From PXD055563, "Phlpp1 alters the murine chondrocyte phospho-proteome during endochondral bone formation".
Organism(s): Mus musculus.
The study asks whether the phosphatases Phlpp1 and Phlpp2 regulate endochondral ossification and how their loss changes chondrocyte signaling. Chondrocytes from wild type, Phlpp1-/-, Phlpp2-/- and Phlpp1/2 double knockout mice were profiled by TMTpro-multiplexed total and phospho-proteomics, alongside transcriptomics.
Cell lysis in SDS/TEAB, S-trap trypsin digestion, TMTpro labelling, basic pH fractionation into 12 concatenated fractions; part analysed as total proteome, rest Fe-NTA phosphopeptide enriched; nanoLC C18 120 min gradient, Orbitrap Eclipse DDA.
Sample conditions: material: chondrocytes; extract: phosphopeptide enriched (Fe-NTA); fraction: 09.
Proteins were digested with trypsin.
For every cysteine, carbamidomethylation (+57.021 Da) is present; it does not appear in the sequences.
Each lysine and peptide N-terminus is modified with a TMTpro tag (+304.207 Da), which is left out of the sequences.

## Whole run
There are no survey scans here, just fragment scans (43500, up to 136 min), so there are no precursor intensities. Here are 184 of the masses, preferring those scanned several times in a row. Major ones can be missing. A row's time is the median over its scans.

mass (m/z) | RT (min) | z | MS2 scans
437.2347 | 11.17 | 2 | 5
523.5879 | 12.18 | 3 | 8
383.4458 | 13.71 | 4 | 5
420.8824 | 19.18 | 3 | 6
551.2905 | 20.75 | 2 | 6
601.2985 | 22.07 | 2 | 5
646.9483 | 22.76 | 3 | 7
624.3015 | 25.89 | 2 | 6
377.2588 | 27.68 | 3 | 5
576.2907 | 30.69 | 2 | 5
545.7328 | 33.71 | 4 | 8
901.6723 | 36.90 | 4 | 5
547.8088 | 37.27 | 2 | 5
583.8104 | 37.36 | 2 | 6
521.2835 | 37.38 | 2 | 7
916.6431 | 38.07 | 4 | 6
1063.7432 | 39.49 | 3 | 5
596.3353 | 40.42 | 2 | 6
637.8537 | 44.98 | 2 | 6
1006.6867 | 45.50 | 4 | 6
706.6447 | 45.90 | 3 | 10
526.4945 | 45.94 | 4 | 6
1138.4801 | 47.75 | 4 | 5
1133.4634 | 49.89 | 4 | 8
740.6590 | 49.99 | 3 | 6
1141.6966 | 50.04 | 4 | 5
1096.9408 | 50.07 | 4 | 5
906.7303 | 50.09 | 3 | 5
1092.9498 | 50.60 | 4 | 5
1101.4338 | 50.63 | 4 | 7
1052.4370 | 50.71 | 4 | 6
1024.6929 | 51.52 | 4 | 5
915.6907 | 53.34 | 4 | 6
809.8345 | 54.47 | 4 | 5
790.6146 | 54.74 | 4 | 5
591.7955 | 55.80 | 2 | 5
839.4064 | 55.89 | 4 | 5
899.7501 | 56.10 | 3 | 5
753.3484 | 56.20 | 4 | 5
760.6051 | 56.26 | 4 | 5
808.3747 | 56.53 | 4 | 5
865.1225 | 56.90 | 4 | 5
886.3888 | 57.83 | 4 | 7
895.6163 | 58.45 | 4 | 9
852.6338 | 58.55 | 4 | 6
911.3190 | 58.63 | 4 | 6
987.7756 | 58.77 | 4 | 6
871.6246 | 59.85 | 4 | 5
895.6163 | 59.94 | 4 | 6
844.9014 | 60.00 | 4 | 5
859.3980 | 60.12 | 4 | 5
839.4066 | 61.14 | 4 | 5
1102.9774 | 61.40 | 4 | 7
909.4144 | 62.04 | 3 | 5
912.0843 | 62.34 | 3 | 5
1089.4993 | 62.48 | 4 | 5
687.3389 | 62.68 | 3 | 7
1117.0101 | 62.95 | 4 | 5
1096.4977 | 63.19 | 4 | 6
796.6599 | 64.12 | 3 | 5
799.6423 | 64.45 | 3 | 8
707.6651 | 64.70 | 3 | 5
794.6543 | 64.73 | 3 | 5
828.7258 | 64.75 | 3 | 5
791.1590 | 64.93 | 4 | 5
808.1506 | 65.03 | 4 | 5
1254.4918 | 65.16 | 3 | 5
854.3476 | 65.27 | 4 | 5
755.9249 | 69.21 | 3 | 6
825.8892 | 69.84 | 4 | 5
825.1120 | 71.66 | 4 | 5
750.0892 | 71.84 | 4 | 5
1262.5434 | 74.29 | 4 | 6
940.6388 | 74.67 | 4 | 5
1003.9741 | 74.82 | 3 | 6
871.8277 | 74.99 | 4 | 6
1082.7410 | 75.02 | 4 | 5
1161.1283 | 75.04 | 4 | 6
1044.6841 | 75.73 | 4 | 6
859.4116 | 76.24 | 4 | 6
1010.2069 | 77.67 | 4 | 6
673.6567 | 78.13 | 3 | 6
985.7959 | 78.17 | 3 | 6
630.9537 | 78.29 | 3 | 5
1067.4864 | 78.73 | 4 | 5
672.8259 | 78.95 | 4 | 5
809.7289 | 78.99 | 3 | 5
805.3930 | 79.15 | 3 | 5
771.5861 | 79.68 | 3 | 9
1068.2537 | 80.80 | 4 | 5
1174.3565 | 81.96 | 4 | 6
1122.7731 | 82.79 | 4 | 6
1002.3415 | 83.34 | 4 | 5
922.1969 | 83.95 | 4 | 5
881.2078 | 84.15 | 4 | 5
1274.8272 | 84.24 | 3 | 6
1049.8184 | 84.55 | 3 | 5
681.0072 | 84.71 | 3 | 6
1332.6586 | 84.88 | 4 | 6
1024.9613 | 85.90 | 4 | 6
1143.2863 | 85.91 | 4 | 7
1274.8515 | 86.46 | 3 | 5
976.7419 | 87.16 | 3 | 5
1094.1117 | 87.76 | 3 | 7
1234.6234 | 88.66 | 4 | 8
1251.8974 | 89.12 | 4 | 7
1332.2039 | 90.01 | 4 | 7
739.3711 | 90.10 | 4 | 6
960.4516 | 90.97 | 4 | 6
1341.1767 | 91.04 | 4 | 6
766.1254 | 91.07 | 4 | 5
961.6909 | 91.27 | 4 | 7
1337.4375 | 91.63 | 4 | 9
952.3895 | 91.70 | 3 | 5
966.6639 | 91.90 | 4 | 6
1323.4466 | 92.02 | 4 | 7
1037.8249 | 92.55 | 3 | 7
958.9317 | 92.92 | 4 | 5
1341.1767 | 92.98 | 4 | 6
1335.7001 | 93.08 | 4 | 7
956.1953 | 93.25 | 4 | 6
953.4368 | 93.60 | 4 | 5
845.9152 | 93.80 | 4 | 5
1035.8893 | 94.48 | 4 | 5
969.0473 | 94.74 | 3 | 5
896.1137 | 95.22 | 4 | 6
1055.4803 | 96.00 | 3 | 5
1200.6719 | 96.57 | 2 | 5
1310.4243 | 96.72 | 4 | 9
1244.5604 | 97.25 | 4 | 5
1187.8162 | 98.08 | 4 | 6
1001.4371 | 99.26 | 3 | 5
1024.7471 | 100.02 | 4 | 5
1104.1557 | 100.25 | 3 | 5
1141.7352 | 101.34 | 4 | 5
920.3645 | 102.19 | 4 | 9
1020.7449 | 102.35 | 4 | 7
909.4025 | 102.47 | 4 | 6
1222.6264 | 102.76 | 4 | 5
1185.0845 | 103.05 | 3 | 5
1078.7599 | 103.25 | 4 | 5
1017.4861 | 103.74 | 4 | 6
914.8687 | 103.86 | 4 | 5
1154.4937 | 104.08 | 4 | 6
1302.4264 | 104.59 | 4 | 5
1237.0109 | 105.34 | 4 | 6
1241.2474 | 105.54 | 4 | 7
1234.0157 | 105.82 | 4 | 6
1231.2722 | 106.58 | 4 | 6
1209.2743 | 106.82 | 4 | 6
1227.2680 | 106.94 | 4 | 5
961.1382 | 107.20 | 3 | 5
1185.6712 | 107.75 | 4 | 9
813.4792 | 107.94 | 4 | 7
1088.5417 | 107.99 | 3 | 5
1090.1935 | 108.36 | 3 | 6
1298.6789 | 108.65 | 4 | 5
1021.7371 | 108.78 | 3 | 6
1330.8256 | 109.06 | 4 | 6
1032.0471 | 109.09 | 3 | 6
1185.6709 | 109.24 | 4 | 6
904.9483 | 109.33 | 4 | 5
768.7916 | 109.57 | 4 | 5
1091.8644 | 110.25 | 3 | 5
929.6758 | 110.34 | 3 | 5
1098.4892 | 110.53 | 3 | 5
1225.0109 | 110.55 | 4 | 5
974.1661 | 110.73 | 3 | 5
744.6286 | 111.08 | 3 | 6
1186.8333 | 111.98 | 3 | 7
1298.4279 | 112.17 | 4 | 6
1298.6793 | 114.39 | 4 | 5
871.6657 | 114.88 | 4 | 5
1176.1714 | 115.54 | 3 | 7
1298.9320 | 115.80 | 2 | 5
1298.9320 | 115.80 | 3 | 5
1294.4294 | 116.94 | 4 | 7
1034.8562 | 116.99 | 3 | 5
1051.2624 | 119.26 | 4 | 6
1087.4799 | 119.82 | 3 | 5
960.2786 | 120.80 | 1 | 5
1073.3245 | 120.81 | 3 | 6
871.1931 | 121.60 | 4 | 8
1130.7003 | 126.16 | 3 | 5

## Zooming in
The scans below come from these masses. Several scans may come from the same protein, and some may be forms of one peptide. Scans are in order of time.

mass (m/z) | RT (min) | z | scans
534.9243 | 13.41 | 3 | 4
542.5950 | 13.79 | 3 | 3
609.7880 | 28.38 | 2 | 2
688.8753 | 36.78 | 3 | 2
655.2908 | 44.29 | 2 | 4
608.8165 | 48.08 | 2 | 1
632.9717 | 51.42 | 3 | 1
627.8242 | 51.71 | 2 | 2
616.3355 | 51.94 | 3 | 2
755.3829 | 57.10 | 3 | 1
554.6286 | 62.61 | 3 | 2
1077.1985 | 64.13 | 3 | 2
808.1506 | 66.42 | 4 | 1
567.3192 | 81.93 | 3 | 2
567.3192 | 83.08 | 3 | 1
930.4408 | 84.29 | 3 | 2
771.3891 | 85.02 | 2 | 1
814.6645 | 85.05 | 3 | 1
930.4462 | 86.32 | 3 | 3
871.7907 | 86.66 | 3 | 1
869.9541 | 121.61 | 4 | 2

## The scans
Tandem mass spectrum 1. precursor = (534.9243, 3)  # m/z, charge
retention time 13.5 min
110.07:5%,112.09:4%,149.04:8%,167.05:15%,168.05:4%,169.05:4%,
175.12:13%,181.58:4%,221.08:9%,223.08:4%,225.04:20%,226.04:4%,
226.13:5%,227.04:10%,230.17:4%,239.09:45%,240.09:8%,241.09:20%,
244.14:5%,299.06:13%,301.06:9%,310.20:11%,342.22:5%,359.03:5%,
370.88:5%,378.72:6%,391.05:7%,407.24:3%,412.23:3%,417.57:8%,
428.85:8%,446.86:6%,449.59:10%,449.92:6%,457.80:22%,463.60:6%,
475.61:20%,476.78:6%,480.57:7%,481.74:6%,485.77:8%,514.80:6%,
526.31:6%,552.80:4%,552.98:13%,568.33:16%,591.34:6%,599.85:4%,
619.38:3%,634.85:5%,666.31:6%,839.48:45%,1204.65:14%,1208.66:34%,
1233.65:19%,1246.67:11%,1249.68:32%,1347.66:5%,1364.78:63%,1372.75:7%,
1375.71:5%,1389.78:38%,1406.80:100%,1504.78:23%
Ions assigned:
imm H: 110.07
imm R-NH3: 112.09
y1: 175.12
y2-H3PO4: 244.14
b3^2+: 310.20
b4^2+: 378.72
y5-H3PO4: 568.33
b3: 619.38
y5: 666.31
b5-H3PO4: 839.48
Sequence: SARHT(+79.97)PARS(+79.97)R (probable)
From: Transformer-2 protein homolog beta (Tra2b, P62996)

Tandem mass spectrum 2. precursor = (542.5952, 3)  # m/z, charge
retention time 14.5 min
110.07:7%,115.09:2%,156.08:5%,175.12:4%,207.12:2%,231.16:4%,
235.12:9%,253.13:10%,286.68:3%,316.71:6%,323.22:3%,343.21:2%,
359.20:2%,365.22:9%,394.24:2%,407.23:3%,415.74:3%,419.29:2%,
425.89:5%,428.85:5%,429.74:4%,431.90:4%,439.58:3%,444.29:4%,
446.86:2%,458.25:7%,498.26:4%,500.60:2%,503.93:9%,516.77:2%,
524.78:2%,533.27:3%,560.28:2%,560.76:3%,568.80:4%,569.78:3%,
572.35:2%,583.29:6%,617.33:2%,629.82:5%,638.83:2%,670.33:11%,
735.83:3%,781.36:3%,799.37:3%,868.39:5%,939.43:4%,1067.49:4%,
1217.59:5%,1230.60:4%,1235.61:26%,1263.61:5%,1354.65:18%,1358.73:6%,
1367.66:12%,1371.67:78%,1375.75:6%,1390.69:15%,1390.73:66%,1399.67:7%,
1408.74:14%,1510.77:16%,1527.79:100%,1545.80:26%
Ions assigned:
imm H: 110.07
y1: 156.08
b1^2+: 231.16
y2-H2O: 235.12
y2: 253.13
b2-NH3^2+: 286.68
b4-H3PO4^2+: 365.22
b5-H3PO4^2+: 429.74
b7-H3PO4^2+: 516.77
b8-H3PO4^2+: 560.28
b2-NH3: 572.35
y5: 583.29
y6: 670.33
y7-H2O: 781.36
y7: 799.37
y8-H3PO4: 868.39
b5-NH3: 939.43
y10-H3PO4: 1067.49
Sequence: RQAS(+79.97)ESSSRPH (probable)
From: Uridine-cytidine kinase 2 (Uck2, Q99PM9)

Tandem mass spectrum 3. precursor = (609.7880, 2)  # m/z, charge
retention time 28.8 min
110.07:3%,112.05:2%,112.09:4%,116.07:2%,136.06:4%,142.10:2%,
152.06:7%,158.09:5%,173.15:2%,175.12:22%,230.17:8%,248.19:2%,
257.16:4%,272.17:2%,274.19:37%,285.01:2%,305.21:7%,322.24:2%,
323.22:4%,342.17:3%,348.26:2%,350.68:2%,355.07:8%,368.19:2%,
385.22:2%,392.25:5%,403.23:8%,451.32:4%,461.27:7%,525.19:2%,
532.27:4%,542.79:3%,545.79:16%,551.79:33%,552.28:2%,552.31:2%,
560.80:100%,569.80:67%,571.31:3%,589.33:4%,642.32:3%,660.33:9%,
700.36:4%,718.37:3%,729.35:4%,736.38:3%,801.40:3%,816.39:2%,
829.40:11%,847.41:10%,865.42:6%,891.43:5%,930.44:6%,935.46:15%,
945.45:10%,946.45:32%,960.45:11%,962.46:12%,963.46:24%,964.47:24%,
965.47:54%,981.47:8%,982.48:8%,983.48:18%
Ions assigned:
imm R-NH3: 112.09
y1-NH3: 158.09
y1: 175.12
y2-NH3: 257.16
y2: 274.19
tag ion: 305.21
y3-H2O: 385.22
b1: 392.25
y3: 403.23
b2-H3PO4: 461.27
y4: 532.27
parent-H3PO4^2+: 560.80
b3-H3PO4: 589.33
y5-H2O: 642.32
y5: 660.33
b4-H3PO4: 718.37
y6-H3PO4: 729.35
b5-H3PO4: 847.41
Sequence: SS(+79.97)QEEVR (confident)
From: Heterogeneous nuclear ribonucleoprotein F (Hnrnpf, Q9Z2X1) (or a close relative)

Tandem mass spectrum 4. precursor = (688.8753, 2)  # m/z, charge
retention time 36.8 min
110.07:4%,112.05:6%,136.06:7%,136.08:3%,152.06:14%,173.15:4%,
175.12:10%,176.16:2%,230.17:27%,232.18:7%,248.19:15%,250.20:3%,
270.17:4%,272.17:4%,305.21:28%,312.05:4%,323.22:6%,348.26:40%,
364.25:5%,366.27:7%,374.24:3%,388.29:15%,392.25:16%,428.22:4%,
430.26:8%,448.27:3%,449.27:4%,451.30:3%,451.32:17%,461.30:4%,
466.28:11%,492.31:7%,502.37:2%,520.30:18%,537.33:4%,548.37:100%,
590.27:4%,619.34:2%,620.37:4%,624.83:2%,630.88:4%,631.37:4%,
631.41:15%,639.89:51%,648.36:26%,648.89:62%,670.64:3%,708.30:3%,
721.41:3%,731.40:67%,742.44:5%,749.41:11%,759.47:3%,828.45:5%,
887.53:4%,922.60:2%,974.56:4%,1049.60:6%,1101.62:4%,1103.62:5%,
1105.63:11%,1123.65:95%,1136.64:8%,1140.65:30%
Ions assigned:
tag ion: 305.21
a1: 364.25
b1: 392.25
b2: 449.27
y1: 451.32
a3: 492.31
b3: 520.30
y2: 548.37
a4: 620.37
y3-H3PO4: 631.41
parent-H3PO4^2+: 639.89
b4: 648.36
b5-H3PO4: 731.40
y4-H3PO4: 759.47
b6-H3PO4: 828.45
y6-H3PO4: 887.53
Sequence: SGAQT(+79.97)PK (confident)
From: Adenomatous polyposis coli protein (Apc, Q61315)

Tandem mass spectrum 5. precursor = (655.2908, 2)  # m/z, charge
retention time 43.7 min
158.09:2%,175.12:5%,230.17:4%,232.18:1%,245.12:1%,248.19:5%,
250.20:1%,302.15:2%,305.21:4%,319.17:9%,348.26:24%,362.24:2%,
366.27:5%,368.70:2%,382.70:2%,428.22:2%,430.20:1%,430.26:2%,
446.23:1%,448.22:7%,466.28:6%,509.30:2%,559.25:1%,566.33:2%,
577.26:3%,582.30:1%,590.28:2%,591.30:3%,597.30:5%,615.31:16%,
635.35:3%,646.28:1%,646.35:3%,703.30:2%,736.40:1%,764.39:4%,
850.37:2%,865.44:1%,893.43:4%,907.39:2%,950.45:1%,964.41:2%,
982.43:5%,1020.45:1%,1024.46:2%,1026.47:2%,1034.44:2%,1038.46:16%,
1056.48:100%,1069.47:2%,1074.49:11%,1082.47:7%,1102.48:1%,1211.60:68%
Ions assigned:
y1-NH3: 158.09
y1: 175.12
y2-NH3: 245.12
y3-NH3: 302.15
tag ion: 305.21
y3: 319.17
b1: 362.24
y4-H2O: 430.20
y4: 448.22
b2: 509.30
y5-H2O: 559.25
b3: 566.33
y5: 577.26
b4-H3PO4: 635.35
parent-H2O^2+: 646.28
y7-H3PO4: 703.30
b5-H3PO4: 764.39
y8-H3PO4: 850.37
b6-H3PO4: 893.43
b7-H3PO4: 950.45
Sequence: GFGS(+79.97)EEGSR (confident)
From: RNA-binding protein 8A (Rbm8a, Q9CWZ3)

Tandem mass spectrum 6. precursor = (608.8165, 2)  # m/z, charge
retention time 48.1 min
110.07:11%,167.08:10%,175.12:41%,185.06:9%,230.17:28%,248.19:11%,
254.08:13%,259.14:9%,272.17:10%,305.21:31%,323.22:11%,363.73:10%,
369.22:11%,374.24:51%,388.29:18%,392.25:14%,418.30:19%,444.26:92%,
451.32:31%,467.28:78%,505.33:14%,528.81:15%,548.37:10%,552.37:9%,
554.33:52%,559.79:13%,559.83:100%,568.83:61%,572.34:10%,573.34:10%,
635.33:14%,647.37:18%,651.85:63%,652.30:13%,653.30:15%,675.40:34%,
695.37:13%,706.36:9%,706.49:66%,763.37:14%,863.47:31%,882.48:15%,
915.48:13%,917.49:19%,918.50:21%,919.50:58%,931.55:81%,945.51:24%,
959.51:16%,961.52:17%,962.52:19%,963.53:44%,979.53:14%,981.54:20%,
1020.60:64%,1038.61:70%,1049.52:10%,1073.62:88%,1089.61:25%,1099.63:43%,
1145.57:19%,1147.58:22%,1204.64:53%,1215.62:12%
Ions assigned:
y1: 175.12
y2-NH3: 259.14
tag ion: 305.21
b1: 418.30
y4: 444.26
b2: 505.33
parent-H3PO4^2+: 559.83
b4-H3PO4: 675.40
Sequence: LSTS(+79.97)PATR (probable); LST(+79.97)SPATR (unlikely)
From: Transcription factor 20 (Tcf20, Q9EPQ8)

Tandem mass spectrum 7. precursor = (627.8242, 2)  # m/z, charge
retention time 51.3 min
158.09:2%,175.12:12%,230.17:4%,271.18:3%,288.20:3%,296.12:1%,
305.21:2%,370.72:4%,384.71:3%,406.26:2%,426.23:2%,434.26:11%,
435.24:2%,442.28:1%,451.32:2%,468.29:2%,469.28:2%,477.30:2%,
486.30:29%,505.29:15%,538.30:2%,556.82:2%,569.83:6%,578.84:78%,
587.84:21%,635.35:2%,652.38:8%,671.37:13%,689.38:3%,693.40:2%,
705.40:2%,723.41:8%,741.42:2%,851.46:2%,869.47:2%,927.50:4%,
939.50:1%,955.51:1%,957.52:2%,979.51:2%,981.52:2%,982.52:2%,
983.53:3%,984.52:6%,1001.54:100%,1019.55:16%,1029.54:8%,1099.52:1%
Ions assigned:
y1-NH3: 158.09
y1: 175.12
y2-NH3: 271.18
y2: 288.20
tag ion: 305.21
a1: 406.26
b1: 434.26
y4-H2O: 468.29
y4-NH3: 469.28
a2: 477.30
y4: 486.30
b2: 505.29
parent-H3PO4^2+: 578.84
y6-H3PO4: 652.38
b4-H3PO4: 671.37
y7-H3PO4: 723.41
b6-H3PO4: 869.47
Sequence: EAPS(+79.97)PTLR (confident)
From: Adenomatous polyposis coli protein (Apc, Q61315)

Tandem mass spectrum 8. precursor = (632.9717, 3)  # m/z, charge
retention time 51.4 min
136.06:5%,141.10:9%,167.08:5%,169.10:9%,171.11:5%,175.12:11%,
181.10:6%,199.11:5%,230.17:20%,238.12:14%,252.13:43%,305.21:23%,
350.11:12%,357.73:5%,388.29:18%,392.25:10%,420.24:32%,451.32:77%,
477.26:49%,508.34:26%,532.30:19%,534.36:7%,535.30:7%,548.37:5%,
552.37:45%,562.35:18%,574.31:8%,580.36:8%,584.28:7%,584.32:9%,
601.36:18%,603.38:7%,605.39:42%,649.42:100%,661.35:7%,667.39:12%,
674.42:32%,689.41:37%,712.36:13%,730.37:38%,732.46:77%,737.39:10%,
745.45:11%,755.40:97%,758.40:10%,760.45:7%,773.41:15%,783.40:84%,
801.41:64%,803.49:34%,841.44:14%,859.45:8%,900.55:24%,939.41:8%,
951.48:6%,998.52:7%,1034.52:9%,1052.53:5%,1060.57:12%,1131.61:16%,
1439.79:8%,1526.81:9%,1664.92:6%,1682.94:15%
Ions assigned:
int AP-CO: 141.10
int AP: 169.10
int PT-CO: 171.11
int PT-H2O: 181.10
int PT: 199.11
tag ion: 305.21
int PAT(+79.97): 350.11
a1: 392.25
b1: 420.24
y1: 451.32
b2: 477.26
y2-H2O: 534.36
y2: 552.37
b3: 574.31
y3: 649.42
b4: 661.35
b5-H3PO4: 730.37
y4-H3PO4: 732.46
b6-H3PO4: 801.41
y5-H3PO4: 803.49
y6-H3PO4: 900.55
y6: 998.52
y7-NH3: 1052.53
Sequence: DGPSS(+79.97)APAT(+79.97)PTK (probable)
From: Deubiquitinating protein VCPIP1 (Vcpip1, Q8CDG3)

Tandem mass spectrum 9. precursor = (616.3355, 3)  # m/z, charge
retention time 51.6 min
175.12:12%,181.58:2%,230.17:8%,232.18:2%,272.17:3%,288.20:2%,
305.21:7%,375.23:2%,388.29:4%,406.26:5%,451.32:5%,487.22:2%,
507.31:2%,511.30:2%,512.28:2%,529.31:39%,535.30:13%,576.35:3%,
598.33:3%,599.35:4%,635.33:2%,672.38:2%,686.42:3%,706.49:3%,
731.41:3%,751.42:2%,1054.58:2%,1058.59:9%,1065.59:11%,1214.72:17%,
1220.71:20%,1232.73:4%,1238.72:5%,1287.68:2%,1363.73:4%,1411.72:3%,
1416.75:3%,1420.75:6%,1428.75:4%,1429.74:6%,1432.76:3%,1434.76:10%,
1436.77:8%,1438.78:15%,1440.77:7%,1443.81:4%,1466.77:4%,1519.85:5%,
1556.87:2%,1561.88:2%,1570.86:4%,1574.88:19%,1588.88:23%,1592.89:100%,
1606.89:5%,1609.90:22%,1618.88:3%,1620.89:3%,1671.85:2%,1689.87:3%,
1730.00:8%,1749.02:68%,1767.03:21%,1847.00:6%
Ions assigned:
y1: 175.12
y2: 288.20
tag ion: 305.21
y3: 375.23
b1: 406.26
a2: 507.31
y5-H2O: 511.30
y5-NH3: 512.28
y5: 529.31
b2: 535.30
b5^2+: 576.35
y6-H3PO4: 598.33
y10-H3PO4^2+: 672.38
b9-H3PO4^2+: 731.41
y9-H3PO4: 1214.72
b6-H3PO4: 1220.71
parent: 1847.00
Sequence: TEPSKS(+79.97)PGSLR (confident)
From: Transcription factor 20 (Tcf20, Q9EPQ8)

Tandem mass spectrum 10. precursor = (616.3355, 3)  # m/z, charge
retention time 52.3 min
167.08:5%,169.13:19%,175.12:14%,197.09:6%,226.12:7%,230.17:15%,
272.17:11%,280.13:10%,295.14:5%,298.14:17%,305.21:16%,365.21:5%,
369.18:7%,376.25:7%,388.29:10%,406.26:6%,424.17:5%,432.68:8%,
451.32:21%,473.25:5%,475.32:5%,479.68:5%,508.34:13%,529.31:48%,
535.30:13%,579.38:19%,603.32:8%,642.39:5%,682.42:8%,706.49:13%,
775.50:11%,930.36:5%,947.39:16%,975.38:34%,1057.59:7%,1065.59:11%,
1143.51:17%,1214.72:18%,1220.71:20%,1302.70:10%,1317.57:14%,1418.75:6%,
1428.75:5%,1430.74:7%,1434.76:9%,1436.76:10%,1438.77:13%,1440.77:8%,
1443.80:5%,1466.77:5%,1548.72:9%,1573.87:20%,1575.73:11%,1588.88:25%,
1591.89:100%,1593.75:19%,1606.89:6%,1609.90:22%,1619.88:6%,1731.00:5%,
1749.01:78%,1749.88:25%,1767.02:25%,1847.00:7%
Same precursor as scan 9. The peaks in common include scan 9's b1, b2, y1 and y5.
Ions assigned:
y1: 175.12
tag ion: 305.21
b1: 406.26
y5: 529.31
b2: 535.30
y9-H3PO4: 1214.72
b6-H3PO4: 1220.71
parent: 1847.00
Sequence: TEPSKS(+79.97)PGSLR (likely); TEPS(+79.97)KSPGSLR (unlikely)
From: Transcription factor 20 (Tcf20, Q9EPQ8)

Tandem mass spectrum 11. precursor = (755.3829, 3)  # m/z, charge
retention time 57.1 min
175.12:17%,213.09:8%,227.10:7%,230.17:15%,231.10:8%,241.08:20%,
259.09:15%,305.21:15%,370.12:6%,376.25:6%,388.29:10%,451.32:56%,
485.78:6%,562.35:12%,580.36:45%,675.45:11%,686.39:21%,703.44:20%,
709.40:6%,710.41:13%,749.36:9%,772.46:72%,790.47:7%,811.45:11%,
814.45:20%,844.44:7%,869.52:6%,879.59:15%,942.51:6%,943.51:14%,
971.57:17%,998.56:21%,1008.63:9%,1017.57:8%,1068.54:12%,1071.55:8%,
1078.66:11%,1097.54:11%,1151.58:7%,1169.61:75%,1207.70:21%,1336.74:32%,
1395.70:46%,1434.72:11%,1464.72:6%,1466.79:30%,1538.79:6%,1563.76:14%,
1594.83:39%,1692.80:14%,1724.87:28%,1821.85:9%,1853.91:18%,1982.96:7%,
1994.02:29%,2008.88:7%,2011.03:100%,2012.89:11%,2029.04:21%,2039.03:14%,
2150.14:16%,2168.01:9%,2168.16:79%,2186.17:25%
Ions assigned:
y1: 175.12
tag ion: 305.21
a3: 675.45
y7: 686.39
b3: 703.44
b4-H3PO4: 772.46
y8: 814.45
b5-H3PO4: 869.52
y9: 942.51
b6-H3PO4: 998.56
y10: 1071.55
y11-NH3: 1151.58
Sequence: RLES(+79.97)PEPEQQGLQAAAR (confident)
From: Protein PIMREG (Pimreg, Q8BFY7)

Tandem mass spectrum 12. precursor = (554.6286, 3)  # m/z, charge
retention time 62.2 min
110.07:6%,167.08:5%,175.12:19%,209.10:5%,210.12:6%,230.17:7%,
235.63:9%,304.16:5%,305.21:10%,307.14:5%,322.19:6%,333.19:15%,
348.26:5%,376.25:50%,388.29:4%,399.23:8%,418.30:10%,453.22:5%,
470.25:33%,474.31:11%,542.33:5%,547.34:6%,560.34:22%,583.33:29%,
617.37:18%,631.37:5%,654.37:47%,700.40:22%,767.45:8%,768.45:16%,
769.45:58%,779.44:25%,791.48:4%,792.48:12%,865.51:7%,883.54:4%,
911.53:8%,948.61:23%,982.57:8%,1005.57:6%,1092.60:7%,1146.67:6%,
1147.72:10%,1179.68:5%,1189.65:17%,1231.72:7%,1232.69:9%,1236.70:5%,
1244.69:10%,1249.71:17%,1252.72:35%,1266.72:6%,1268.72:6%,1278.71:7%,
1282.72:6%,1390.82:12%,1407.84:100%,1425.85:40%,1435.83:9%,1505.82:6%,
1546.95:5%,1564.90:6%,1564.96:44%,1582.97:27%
Ions assigned:
imm H: 110.07
y1: 175.12
y4^2+: 235.63
tag ion: 305.21
int AIH: 322.19
y3: 333.19
a1: 348.26
b1: 376.25
y4-NH3: 453.22
y4: 470.25
b3-H2O: 542.33
b3: 560.34
y5: 583.33
b4: 631.37
y6: 654.37
b5-H3PO4: 700.40
y7: 767.45
b10-H3PO4: 1231.72
Sequence: APSAS(+79.97)PLAIHASR (confident)
From: MICAL-like protein 1 (Micall1, Q8BGT6)

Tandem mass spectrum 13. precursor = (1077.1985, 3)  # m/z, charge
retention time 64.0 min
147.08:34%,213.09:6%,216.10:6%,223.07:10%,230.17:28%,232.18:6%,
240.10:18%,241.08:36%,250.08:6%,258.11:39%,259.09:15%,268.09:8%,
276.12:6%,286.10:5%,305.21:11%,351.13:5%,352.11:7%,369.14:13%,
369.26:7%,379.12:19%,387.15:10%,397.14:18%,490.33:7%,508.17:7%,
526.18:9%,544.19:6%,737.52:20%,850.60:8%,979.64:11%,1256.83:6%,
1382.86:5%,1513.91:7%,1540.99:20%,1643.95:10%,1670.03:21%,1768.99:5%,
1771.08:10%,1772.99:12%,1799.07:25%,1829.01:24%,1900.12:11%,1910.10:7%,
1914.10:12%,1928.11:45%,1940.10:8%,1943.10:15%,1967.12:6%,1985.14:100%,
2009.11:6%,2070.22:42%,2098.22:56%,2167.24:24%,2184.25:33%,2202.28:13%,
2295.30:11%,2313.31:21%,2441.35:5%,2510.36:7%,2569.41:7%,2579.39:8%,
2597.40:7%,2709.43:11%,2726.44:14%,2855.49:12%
Ions assigned:
y1: 147.08
y2-H2O: 258.11
y2-NH3: 259.09
y2: 276.12
tag ion: 305.21
b1^2+: 369.26
y3-H2O: 387.15
b3^2+: 490.33
b1: 737.52
b2: 850.60
b3: 979.64
b5: 1540.99
b6: 1670.03
a7: 1771.08
b7: 1799.07
a8: 1900.12
b8-H2O: 1910.10
b8: 1928.11
b9-H2O: 1967.12
b9: 1985.14
a10: 2070.22
b10: 2098.22
b11-H3PO4: 2167.24
b12-H3PO4: 2295.30
Sequence: KLEKEEEEGIS(+79.97)QESSEEEQ (possible); KLEKEEEEGISQES(+79.97)SEEEQ (unlikely); KLEKEEEEGISQESS(+79.97)EEEQ (unlikely)
From: High mobility group protein HMG-I/HMG-Y (Hmga1, P17095)

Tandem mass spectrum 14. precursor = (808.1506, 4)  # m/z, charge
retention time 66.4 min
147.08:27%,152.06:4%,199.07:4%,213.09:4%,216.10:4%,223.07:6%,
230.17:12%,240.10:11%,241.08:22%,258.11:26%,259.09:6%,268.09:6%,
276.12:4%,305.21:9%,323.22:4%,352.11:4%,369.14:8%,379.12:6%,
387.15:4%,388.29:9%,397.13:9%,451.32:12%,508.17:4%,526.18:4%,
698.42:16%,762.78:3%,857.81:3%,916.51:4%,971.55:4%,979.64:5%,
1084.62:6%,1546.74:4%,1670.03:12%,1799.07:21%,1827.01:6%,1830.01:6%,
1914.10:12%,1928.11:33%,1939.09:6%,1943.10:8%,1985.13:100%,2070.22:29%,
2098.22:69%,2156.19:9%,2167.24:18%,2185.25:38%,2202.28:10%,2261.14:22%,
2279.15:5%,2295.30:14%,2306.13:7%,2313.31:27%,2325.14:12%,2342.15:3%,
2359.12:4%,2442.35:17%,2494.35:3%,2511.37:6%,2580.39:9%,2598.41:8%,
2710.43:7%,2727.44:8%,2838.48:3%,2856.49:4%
Ions assigned:
y1: 147.08
int SQ: 216.10
y2-H2O: 258.11
y2-NH3: 259.09
y2: 276.12
tag ion: 305.21
y3-H2O: 387.15
b3: 979.64
b11-NH3^2+: 1084.62
b6: 1670.03
b7: 1799.07
b8: 1928.11
b9: 1985.13
a10: 2070.22
b10: 2098.22
b11-H2O: 2167.24
b11: 2185.25
b12-H2O: 2295.30
b12: 2313.31
b13: 2442.35
b14-H3PO4: 2511.37
b15-H3PO4: 2598.41
b16-H3PO4: 2727.44
b17-H3PO4: 2856.49
Sequence: KLEKEEEEGISQES(+79.97)SEEEQ (possible); KLEKEEEEGIS(+79.97)QESSEEEQ (possible); KLEKEEEEGISQESS(+79.97)EEEQ (unlikely)
From: High mobility group protein HMG-I/HMG-Y (Hmga1, P17095)

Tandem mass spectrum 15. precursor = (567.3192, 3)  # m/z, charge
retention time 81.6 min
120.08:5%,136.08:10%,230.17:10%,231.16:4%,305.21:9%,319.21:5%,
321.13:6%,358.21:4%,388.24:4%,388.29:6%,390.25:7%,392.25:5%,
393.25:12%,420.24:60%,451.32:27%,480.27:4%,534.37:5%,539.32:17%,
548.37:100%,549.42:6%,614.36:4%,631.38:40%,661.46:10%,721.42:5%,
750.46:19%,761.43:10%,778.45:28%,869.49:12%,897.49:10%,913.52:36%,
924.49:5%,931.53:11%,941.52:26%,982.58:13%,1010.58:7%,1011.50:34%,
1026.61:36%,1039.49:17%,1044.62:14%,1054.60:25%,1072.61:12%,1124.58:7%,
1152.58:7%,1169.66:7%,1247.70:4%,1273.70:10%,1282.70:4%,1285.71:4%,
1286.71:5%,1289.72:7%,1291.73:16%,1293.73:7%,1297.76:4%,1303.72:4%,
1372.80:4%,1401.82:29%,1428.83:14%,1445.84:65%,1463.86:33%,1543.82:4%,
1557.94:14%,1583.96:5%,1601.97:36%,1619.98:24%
Ions assigned:
imm F: 120.08
imm Y: 136.08
b1^2+: 231.16
tag ion: 305.21
y1: 451.32
a2: 534.37
y2: 548.37
b3-H3PO4: 631.38
y3: 661.46
b4-H3PO4: 778.45
b5-H3PO4: 941.52
a5: 1011.50
b5: 1039.49
b6-H3PO4: 1054.60
a6: 1124.58
b6: 1152.58
Sequence: RTS(+79.97)FYLPK (likely); RT(+79.97)SFYLPK (unlikely)
From: Ras association domain-containing protein 1 (Rassf1, Q99MK9)

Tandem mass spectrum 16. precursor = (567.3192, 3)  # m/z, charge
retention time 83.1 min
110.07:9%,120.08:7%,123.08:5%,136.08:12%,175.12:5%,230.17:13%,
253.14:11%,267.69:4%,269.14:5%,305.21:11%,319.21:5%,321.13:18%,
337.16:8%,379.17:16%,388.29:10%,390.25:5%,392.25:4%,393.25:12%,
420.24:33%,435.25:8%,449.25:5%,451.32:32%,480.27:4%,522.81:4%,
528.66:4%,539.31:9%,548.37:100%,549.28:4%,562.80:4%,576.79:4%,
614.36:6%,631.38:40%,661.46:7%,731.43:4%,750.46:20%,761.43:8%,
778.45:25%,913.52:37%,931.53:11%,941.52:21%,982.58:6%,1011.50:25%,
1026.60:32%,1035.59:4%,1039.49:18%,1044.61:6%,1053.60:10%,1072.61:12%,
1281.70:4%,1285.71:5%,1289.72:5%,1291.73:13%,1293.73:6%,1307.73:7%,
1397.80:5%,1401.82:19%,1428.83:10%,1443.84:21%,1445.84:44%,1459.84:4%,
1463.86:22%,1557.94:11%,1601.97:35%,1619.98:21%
Ions assigned:
imm F: 120.08
imm Y: 136.08
tag ion: 305.21
y1: 451.32
y2: 548.37
b6^2+: 576.79
b3-H3PO4: 631.38
y3: 661.46
b4-H3PO4: 778.45
b5-H3PO4: 941.52
a5: 1011.50
b5: 1039.49
Sequence: RTS(+79.97)FYLPK (likely); RT(+79.97)SFYLPK (unlikely)
From: Ras association domain-containing protein 1 (Rassf1, Q99MK9)

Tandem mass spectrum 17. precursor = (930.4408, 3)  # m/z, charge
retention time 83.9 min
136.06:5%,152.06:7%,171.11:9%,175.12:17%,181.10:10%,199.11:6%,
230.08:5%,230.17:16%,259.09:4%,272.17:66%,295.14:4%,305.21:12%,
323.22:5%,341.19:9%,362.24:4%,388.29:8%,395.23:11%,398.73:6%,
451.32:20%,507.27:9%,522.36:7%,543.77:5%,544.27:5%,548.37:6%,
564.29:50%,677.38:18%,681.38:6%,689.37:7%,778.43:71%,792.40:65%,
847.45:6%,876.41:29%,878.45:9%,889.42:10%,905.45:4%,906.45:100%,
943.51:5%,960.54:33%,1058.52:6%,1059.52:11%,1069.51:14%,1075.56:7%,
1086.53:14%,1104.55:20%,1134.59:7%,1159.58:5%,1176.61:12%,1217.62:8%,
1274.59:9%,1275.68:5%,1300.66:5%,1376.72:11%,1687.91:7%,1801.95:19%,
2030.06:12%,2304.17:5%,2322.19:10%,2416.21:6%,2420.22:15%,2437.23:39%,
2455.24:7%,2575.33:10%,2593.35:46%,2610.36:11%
Ions assigned:
int PT-CO: 171.11
y1: 175.12
int PT-H2O: 181.10
int PT: 199.11
int DN: 230.08
y2: 272.17
tag ion: 305.21
y3-H3PO4: 341.19
b1: 362.24
b3: 564.29
b4: 677.38
y6-H3PO4: 681.38
y7-H3PO4: 778.43
b5: 792.40
y7: 876.41
a6: 878.45
b6-NH3: 889.42
b6: 906.45
y9-H3PO4: 1058.52
b8-H2O: 1086.53
b8: 1104.55
b9: 1217.62
y11-H3PO4: 1274.59
b10-H2O: 1300.66
Sequence: GSDIDNPTLTVTDIS(+79.97)PPSRS(+79.97)PR (probable)
From: Mitogen-activated protein kinase kinase kinase 2 (Map3k2, Q61083)

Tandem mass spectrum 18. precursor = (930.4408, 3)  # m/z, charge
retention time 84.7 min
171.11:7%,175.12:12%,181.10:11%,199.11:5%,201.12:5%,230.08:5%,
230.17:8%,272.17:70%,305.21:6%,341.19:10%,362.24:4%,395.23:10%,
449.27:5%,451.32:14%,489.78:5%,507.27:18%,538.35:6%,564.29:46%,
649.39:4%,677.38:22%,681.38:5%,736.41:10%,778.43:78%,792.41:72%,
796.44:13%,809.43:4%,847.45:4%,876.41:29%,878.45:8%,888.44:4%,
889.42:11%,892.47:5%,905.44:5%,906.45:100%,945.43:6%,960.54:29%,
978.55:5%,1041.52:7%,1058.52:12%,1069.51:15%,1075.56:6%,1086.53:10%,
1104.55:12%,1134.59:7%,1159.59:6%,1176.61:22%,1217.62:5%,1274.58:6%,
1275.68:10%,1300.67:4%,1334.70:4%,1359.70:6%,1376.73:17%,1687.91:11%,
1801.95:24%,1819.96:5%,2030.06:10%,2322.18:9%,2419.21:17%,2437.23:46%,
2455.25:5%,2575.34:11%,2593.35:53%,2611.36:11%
The same precursor as scan 17. The peaks in common include scan 17's b4, b5, b6, b8, b9, y1, y2 and y7.
Ions assigned:
int PT-CO: 171.11
y1: 175.12
int PT-H2O: 181.10
int PT: 199.11
int TV: 201.12
int DN: 230.08
y2: 272.17
tag ion: 305.21
y3-H3PO4: 341.19
b1: 362.24
b2: 449.27
b3: 564.29
a4: 649.39
b4: 677.38
y6-H3PO4: 681.38
y7-H3PO4: 778.43
b5: 792.41
y7: 876.41
a6: 878.45
b6-H2O: 888.44
b6-NH3: 889.42
b6: 906.45
y8-H3PO4: 945.43
y9-H3PO4: 1058.52
b8-H2O: 1086.53
b8: 1104.55
b9: 1217.62
y11-H3PO4: 1274.58
b10-H2O: 1300.67
Sequence: GSDIDNPTLTVTDIS(+79.97)PPSRS(+79.97)PR (possible); GSDIDNPTLTVT(+79.97)DISPPSRS(+79.97)PR (unlikely); GSDIDNPTLT(+79.97)VTDISPPSRS(+79.97)PR (unlikely)
From: Mitogen-activated protein kinase kinase kinase 2 (Map3k2, Q61083)

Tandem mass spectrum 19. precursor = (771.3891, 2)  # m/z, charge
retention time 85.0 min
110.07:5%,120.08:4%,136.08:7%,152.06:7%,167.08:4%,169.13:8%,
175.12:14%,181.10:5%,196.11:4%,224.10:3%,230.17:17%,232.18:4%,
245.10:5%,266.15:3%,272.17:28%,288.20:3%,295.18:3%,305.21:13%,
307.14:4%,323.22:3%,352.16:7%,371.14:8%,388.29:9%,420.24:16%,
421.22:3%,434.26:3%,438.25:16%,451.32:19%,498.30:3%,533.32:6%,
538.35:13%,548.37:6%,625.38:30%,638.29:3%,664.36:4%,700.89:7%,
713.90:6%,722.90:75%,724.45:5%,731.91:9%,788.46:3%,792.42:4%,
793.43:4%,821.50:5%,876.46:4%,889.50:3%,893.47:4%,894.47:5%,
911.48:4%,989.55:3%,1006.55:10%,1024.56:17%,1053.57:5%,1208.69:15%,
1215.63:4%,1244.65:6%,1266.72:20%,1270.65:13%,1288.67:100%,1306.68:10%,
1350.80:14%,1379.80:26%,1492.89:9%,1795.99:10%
Ions assigned:
y1: 175.12
y2: 272.17
tag ion: 305.21
b1: 420.24
y4-H3PO4: 438.25
b2: 533.32
b3: 664.36
b4: 792.42
b5: 893.47
y8-H3PO4: 911.48
b6: 1006.55
y9-H3PO4: 1024.56
Sequence: DLMQTLPS(+79.97)PR (confident)
From: Chromosome transmission fidelity protein 18 homolog (Chtf18, Q8BIW9)

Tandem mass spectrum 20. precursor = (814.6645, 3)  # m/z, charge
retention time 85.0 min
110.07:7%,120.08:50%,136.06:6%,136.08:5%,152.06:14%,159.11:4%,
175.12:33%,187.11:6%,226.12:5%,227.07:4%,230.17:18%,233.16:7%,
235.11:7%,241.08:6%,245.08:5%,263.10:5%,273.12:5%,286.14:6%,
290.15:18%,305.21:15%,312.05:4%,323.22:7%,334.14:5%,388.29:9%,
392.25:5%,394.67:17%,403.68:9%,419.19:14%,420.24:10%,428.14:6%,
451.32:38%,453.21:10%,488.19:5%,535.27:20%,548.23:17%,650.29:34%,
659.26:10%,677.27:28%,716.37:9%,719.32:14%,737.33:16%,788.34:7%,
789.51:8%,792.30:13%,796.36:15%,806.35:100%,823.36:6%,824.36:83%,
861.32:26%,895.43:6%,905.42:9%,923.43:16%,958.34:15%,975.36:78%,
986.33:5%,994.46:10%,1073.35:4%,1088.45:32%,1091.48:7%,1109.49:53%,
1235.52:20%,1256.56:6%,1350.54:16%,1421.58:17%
Ions assigned:
imm F: 120.08
int SV-CO: 159.11
y1: 175.12
int SV: 187.11
int DE-H2O: 227.07
int DF-CO: 235.11
int DE: 245.08
int DF: 263.10
y2-NH3: 273.12
int VAD: 286.14
y2: 290.15
tag ion: 305.21
int ADF: 334.14
a1: 392.25
y3: 419.19
b1: 420.24
y8-H3PO4^2+: 488.19
b2: 535.27
y4: 548.23
b3: 650.29
y5-H2O: 659.26
y5: 677.27
b4-H2O: 719.32
b4: 737.33
y6: 792.30
a5: 796.36
b5-H2O: 806.35
b5: 824.36
y7-H3PO4: 861.32
a6: 895.43
b6-H2O: 905.42
b6: 923.43
y8-H3PO4: 975.36
b7: 994.46
y8: 1073.35
y9-H3PO4: 1088.45
b8-H2O: 1091.48
b8: 1109.49
y10-H3PO4: 1235.52
b9: 1256.56
y11-H3PO4: 1350.54
y12-H3PO4: 1421.58
Sequence: DDDSSVADFLNS(+79.97)DEEEDR (confident)
From: Zinc finger HIT domain-containing protein 3 (Znhit3, Q9CQK1)

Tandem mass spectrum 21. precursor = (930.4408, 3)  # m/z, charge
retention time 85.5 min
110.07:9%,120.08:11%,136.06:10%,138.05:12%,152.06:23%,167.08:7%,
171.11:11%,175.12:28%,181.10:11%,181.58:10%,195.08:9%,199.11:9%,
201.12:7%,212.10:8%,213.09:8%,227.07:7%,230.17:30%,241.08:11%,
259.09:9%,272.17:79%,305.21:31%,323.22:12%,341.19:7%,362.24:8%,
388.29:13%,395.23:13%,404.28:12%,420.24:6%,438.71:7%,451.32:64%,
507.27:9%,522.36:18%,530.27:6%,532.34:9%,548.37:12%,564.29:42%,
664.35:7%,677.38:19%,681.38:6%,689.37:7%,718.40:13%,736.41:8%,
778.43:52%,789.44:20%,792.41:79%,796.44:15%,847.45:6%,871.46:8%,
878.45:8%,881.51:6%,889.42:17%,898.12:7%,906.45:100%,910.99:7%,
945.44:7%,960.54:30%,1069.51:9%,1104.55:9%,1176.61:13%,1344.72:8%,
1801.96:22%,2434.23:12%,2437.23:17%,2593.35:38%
The same precursor as scan 17, but 2 min later. Recurring here: that scan's b1, b3, b4, b5, b6, b8, y1 and y2.
Ions assigned:
int PT-CO: 171.11
y1: 175.12
int PT-H2O: 181.10
int PT: 199.11
int TV: 201.12
int NP: 212.10
y2: 272.17
tag ion: 305.21
y3-H3PO4: 341.19
b1: 362.24
y7^2+: 438.71
b3: 564.29
b4: 677.38
y6-H3PO4: 681.38
y7-H3PO4: 778.43
b5: 792.41
a6: 878.45
b6-NH3: 889.42
b6: 906.45
y8-H3PO4: 945.44
b8: 1104.55
Sequence: GSDIDNPTLTVTDIS(+79.97)PPSRS(+79.97)PR (probable)
From: Mitogen-activated protein kinase kinase kinase 2 (Map3k2, Q61083)

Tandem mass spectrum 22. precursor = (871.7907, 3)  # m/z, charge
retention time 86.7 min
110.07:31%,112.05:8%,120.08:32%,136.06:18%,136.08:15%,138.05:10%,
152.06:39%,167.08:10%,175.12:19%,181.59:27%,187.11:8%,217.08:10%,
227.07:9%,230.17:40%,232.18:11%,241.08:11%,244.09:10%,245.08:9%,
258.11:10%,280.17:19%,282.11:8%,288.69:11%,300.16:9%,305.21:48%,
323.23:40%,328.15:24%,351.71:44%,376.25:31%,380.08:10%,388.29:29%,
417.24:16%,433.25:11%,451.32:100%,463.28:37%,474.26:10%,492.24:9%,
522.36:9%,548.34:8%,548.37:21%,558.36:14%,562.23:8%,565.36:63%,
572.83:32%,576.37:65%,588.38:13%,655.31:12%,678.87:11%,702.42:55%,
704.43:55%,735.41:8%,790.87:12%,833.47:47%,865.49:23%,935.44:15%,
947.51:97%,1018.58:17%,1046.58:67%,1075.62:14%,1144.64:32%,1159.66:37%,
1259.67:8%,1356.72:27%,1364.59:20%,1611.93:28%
Ions assigned:
imm H: 110.07
imm Y: 136.08
int EN: 244.09
int QE: 258.11
tag ion: 305.21
y3^2+: 351.71
b1: 376.25
int PDS(+79.97): 380.08
y4^2+: 433.25
y1: 451.32
b2: 463.28
y2-NH3: 548.34
a3: 548.37
b3-H2O: 558.36
y2: 565.36
y7-H3PO4^2+: 572.83
b3: 576.37
y9-H3PO4^2+: 678.87
y3: 702.42
b4: 704.43
y10-H3PO4^2+: 735.41
b5: 833.47
y4: 865.49
b6: 947.51
a7: 1018.58
b7: 1046.58
y6: 1075.62
y7-H3PO4: 1144.64
b8: 1159.66
y8-H3PO4: 1259.67
y9-H3PO4: 1356.72
Sequence: ASIQENVLPDS(+79.97)PLYHNK (confident)
From: Sphingomyelin phosphodiesterase 4 (Smpd4, Q6ZPR5)

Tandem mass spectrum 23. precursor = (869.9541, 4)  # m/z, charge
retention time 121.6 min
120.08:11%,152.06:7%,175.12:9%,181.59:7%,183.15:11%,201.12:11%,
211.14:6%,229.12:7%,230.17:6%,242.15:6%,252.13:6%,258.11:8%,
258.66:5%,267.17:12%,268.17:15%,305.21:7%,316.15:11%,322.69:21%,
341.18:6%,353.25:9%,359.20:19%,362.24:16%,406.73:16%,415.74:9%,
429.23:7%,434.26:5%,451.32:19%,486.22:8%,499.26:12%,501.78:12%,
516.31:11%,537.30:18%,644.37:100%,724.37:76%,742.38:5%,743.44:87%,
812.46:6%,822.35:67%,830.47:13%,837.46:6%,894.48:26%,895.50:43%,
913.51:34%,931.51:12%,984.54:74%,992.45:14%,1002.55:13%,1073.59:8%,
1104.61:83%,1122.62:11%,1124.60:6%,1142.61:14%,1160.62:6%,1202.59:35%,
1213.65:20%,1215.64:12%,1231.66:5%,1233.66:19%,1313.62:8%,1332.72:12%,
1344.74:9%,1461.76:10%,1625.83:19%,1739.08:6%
Ions assigned:
imm F: 120.08
y1: 175.12
tag ion: 305.21
y7: 894.48
Sequence: RRPSLLSEFQPGSERS(+79.97)QELHLRPESR at M+1 (unlikely)

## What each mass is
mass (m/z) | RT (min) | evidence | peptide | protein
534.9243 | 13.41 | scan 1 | SARHT(+79.97)PARS(+79.97)R | Tra2b
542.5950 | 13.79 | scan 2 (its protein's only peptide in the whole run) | RQAS(+79.97)ESSSRPH | Uck2 (rests on one peptide)
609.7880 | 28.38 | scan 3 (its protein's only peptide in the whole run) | SS(+79.97)QEEVR | Hnrnpf (or a close relative) (rests on one peptide)
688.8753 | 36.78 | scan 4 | SGAQT(+79.97)PK | Apc
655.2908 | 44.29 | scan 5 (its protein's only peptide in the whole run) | GFGS(+79.97)EEGSR | Rbm8a (rests on one peptide)
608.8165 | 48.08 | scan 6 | LSTS(+79.97)PATR (site uncertain) | Tcf20
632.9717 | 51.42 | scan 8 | DGPSS(+79.97)APAT(+79.97)PTK | Vcpip1
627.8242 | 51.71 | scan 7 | EAPS(+79.97)PTLR | Apc
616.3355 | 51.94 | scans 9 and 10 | TEPSKS(+79.97)PGSLR | Tcf20
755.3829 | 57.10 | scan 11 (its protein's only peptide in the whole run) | RLES(+79.97)PEPEQQGLQAAAR | Pimreg (rests on one peptide)
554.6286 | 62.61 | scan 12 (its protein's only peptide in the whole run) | APSAS(+79.97)PLAIHASR | Micall1 (rests on one peptide)
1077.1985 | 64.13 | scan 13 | KLEKEEEEGIS(+79.97)QESSEEEQ (site uncertain) | Hmga1
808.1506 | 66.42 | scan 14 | KLEKEEEEGISQES(+79.97)SEEEQ (site uncertain) | Hmga1
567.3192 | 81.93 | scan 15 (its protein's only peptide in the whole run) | RTS(+79.97)FYLPK (site uncertain) | Rassf1 (rests on one peptide)
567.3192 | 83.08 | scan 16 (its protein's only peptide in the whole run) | RTS(+79.97)FYLPK (site uncertain) | Rassf1 (rests on one peptide)
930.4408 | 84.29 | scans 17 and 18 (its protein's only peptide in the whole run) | GSDIDNPTLTVTDIS(+79.97)PPSRS(+79.97)PR | Map3k2 (rests on one peptide)
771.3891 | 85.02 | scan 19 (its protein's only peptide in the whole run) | DLMQTLPS(+79.97)PR | Chtf18 (rests on one peptide)
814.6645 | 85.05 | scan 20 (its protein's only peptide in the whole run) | DDDSSVADFLNS(+79.97)DEEEDR | Znhit3 (rests on one peptide)
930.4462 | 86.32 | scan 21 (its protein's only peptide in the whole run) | GSDIDNPTLTVTDIS(+79.97)PPSRS(+79.97)PR | Map3k2 (rests on one peptide)
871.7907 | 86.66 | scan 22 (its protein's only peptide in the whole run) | ASIQENVLPDS(+79.97)PLYHNK | Smpd4 (rests on one peptide)
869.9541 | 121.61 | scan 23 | RRPSLLSEFQPGSERS(+79.97)QELHLRPESR at M+1 (only a guess) | -

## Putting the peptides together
- Scans 4 and 7: 2 peptides of Adenomatous polyposis coli protein (Apc, Q61315). These scans cover residues 1363-1369 and 2446-2453 of its 2845 residues.
- Scans 6, 9 and 10: 2 peptides of Transcription factor 20 (Tcf20, Q9EPQ8). These scans cover residues 600-607 and 725-735 of its 1987 residues.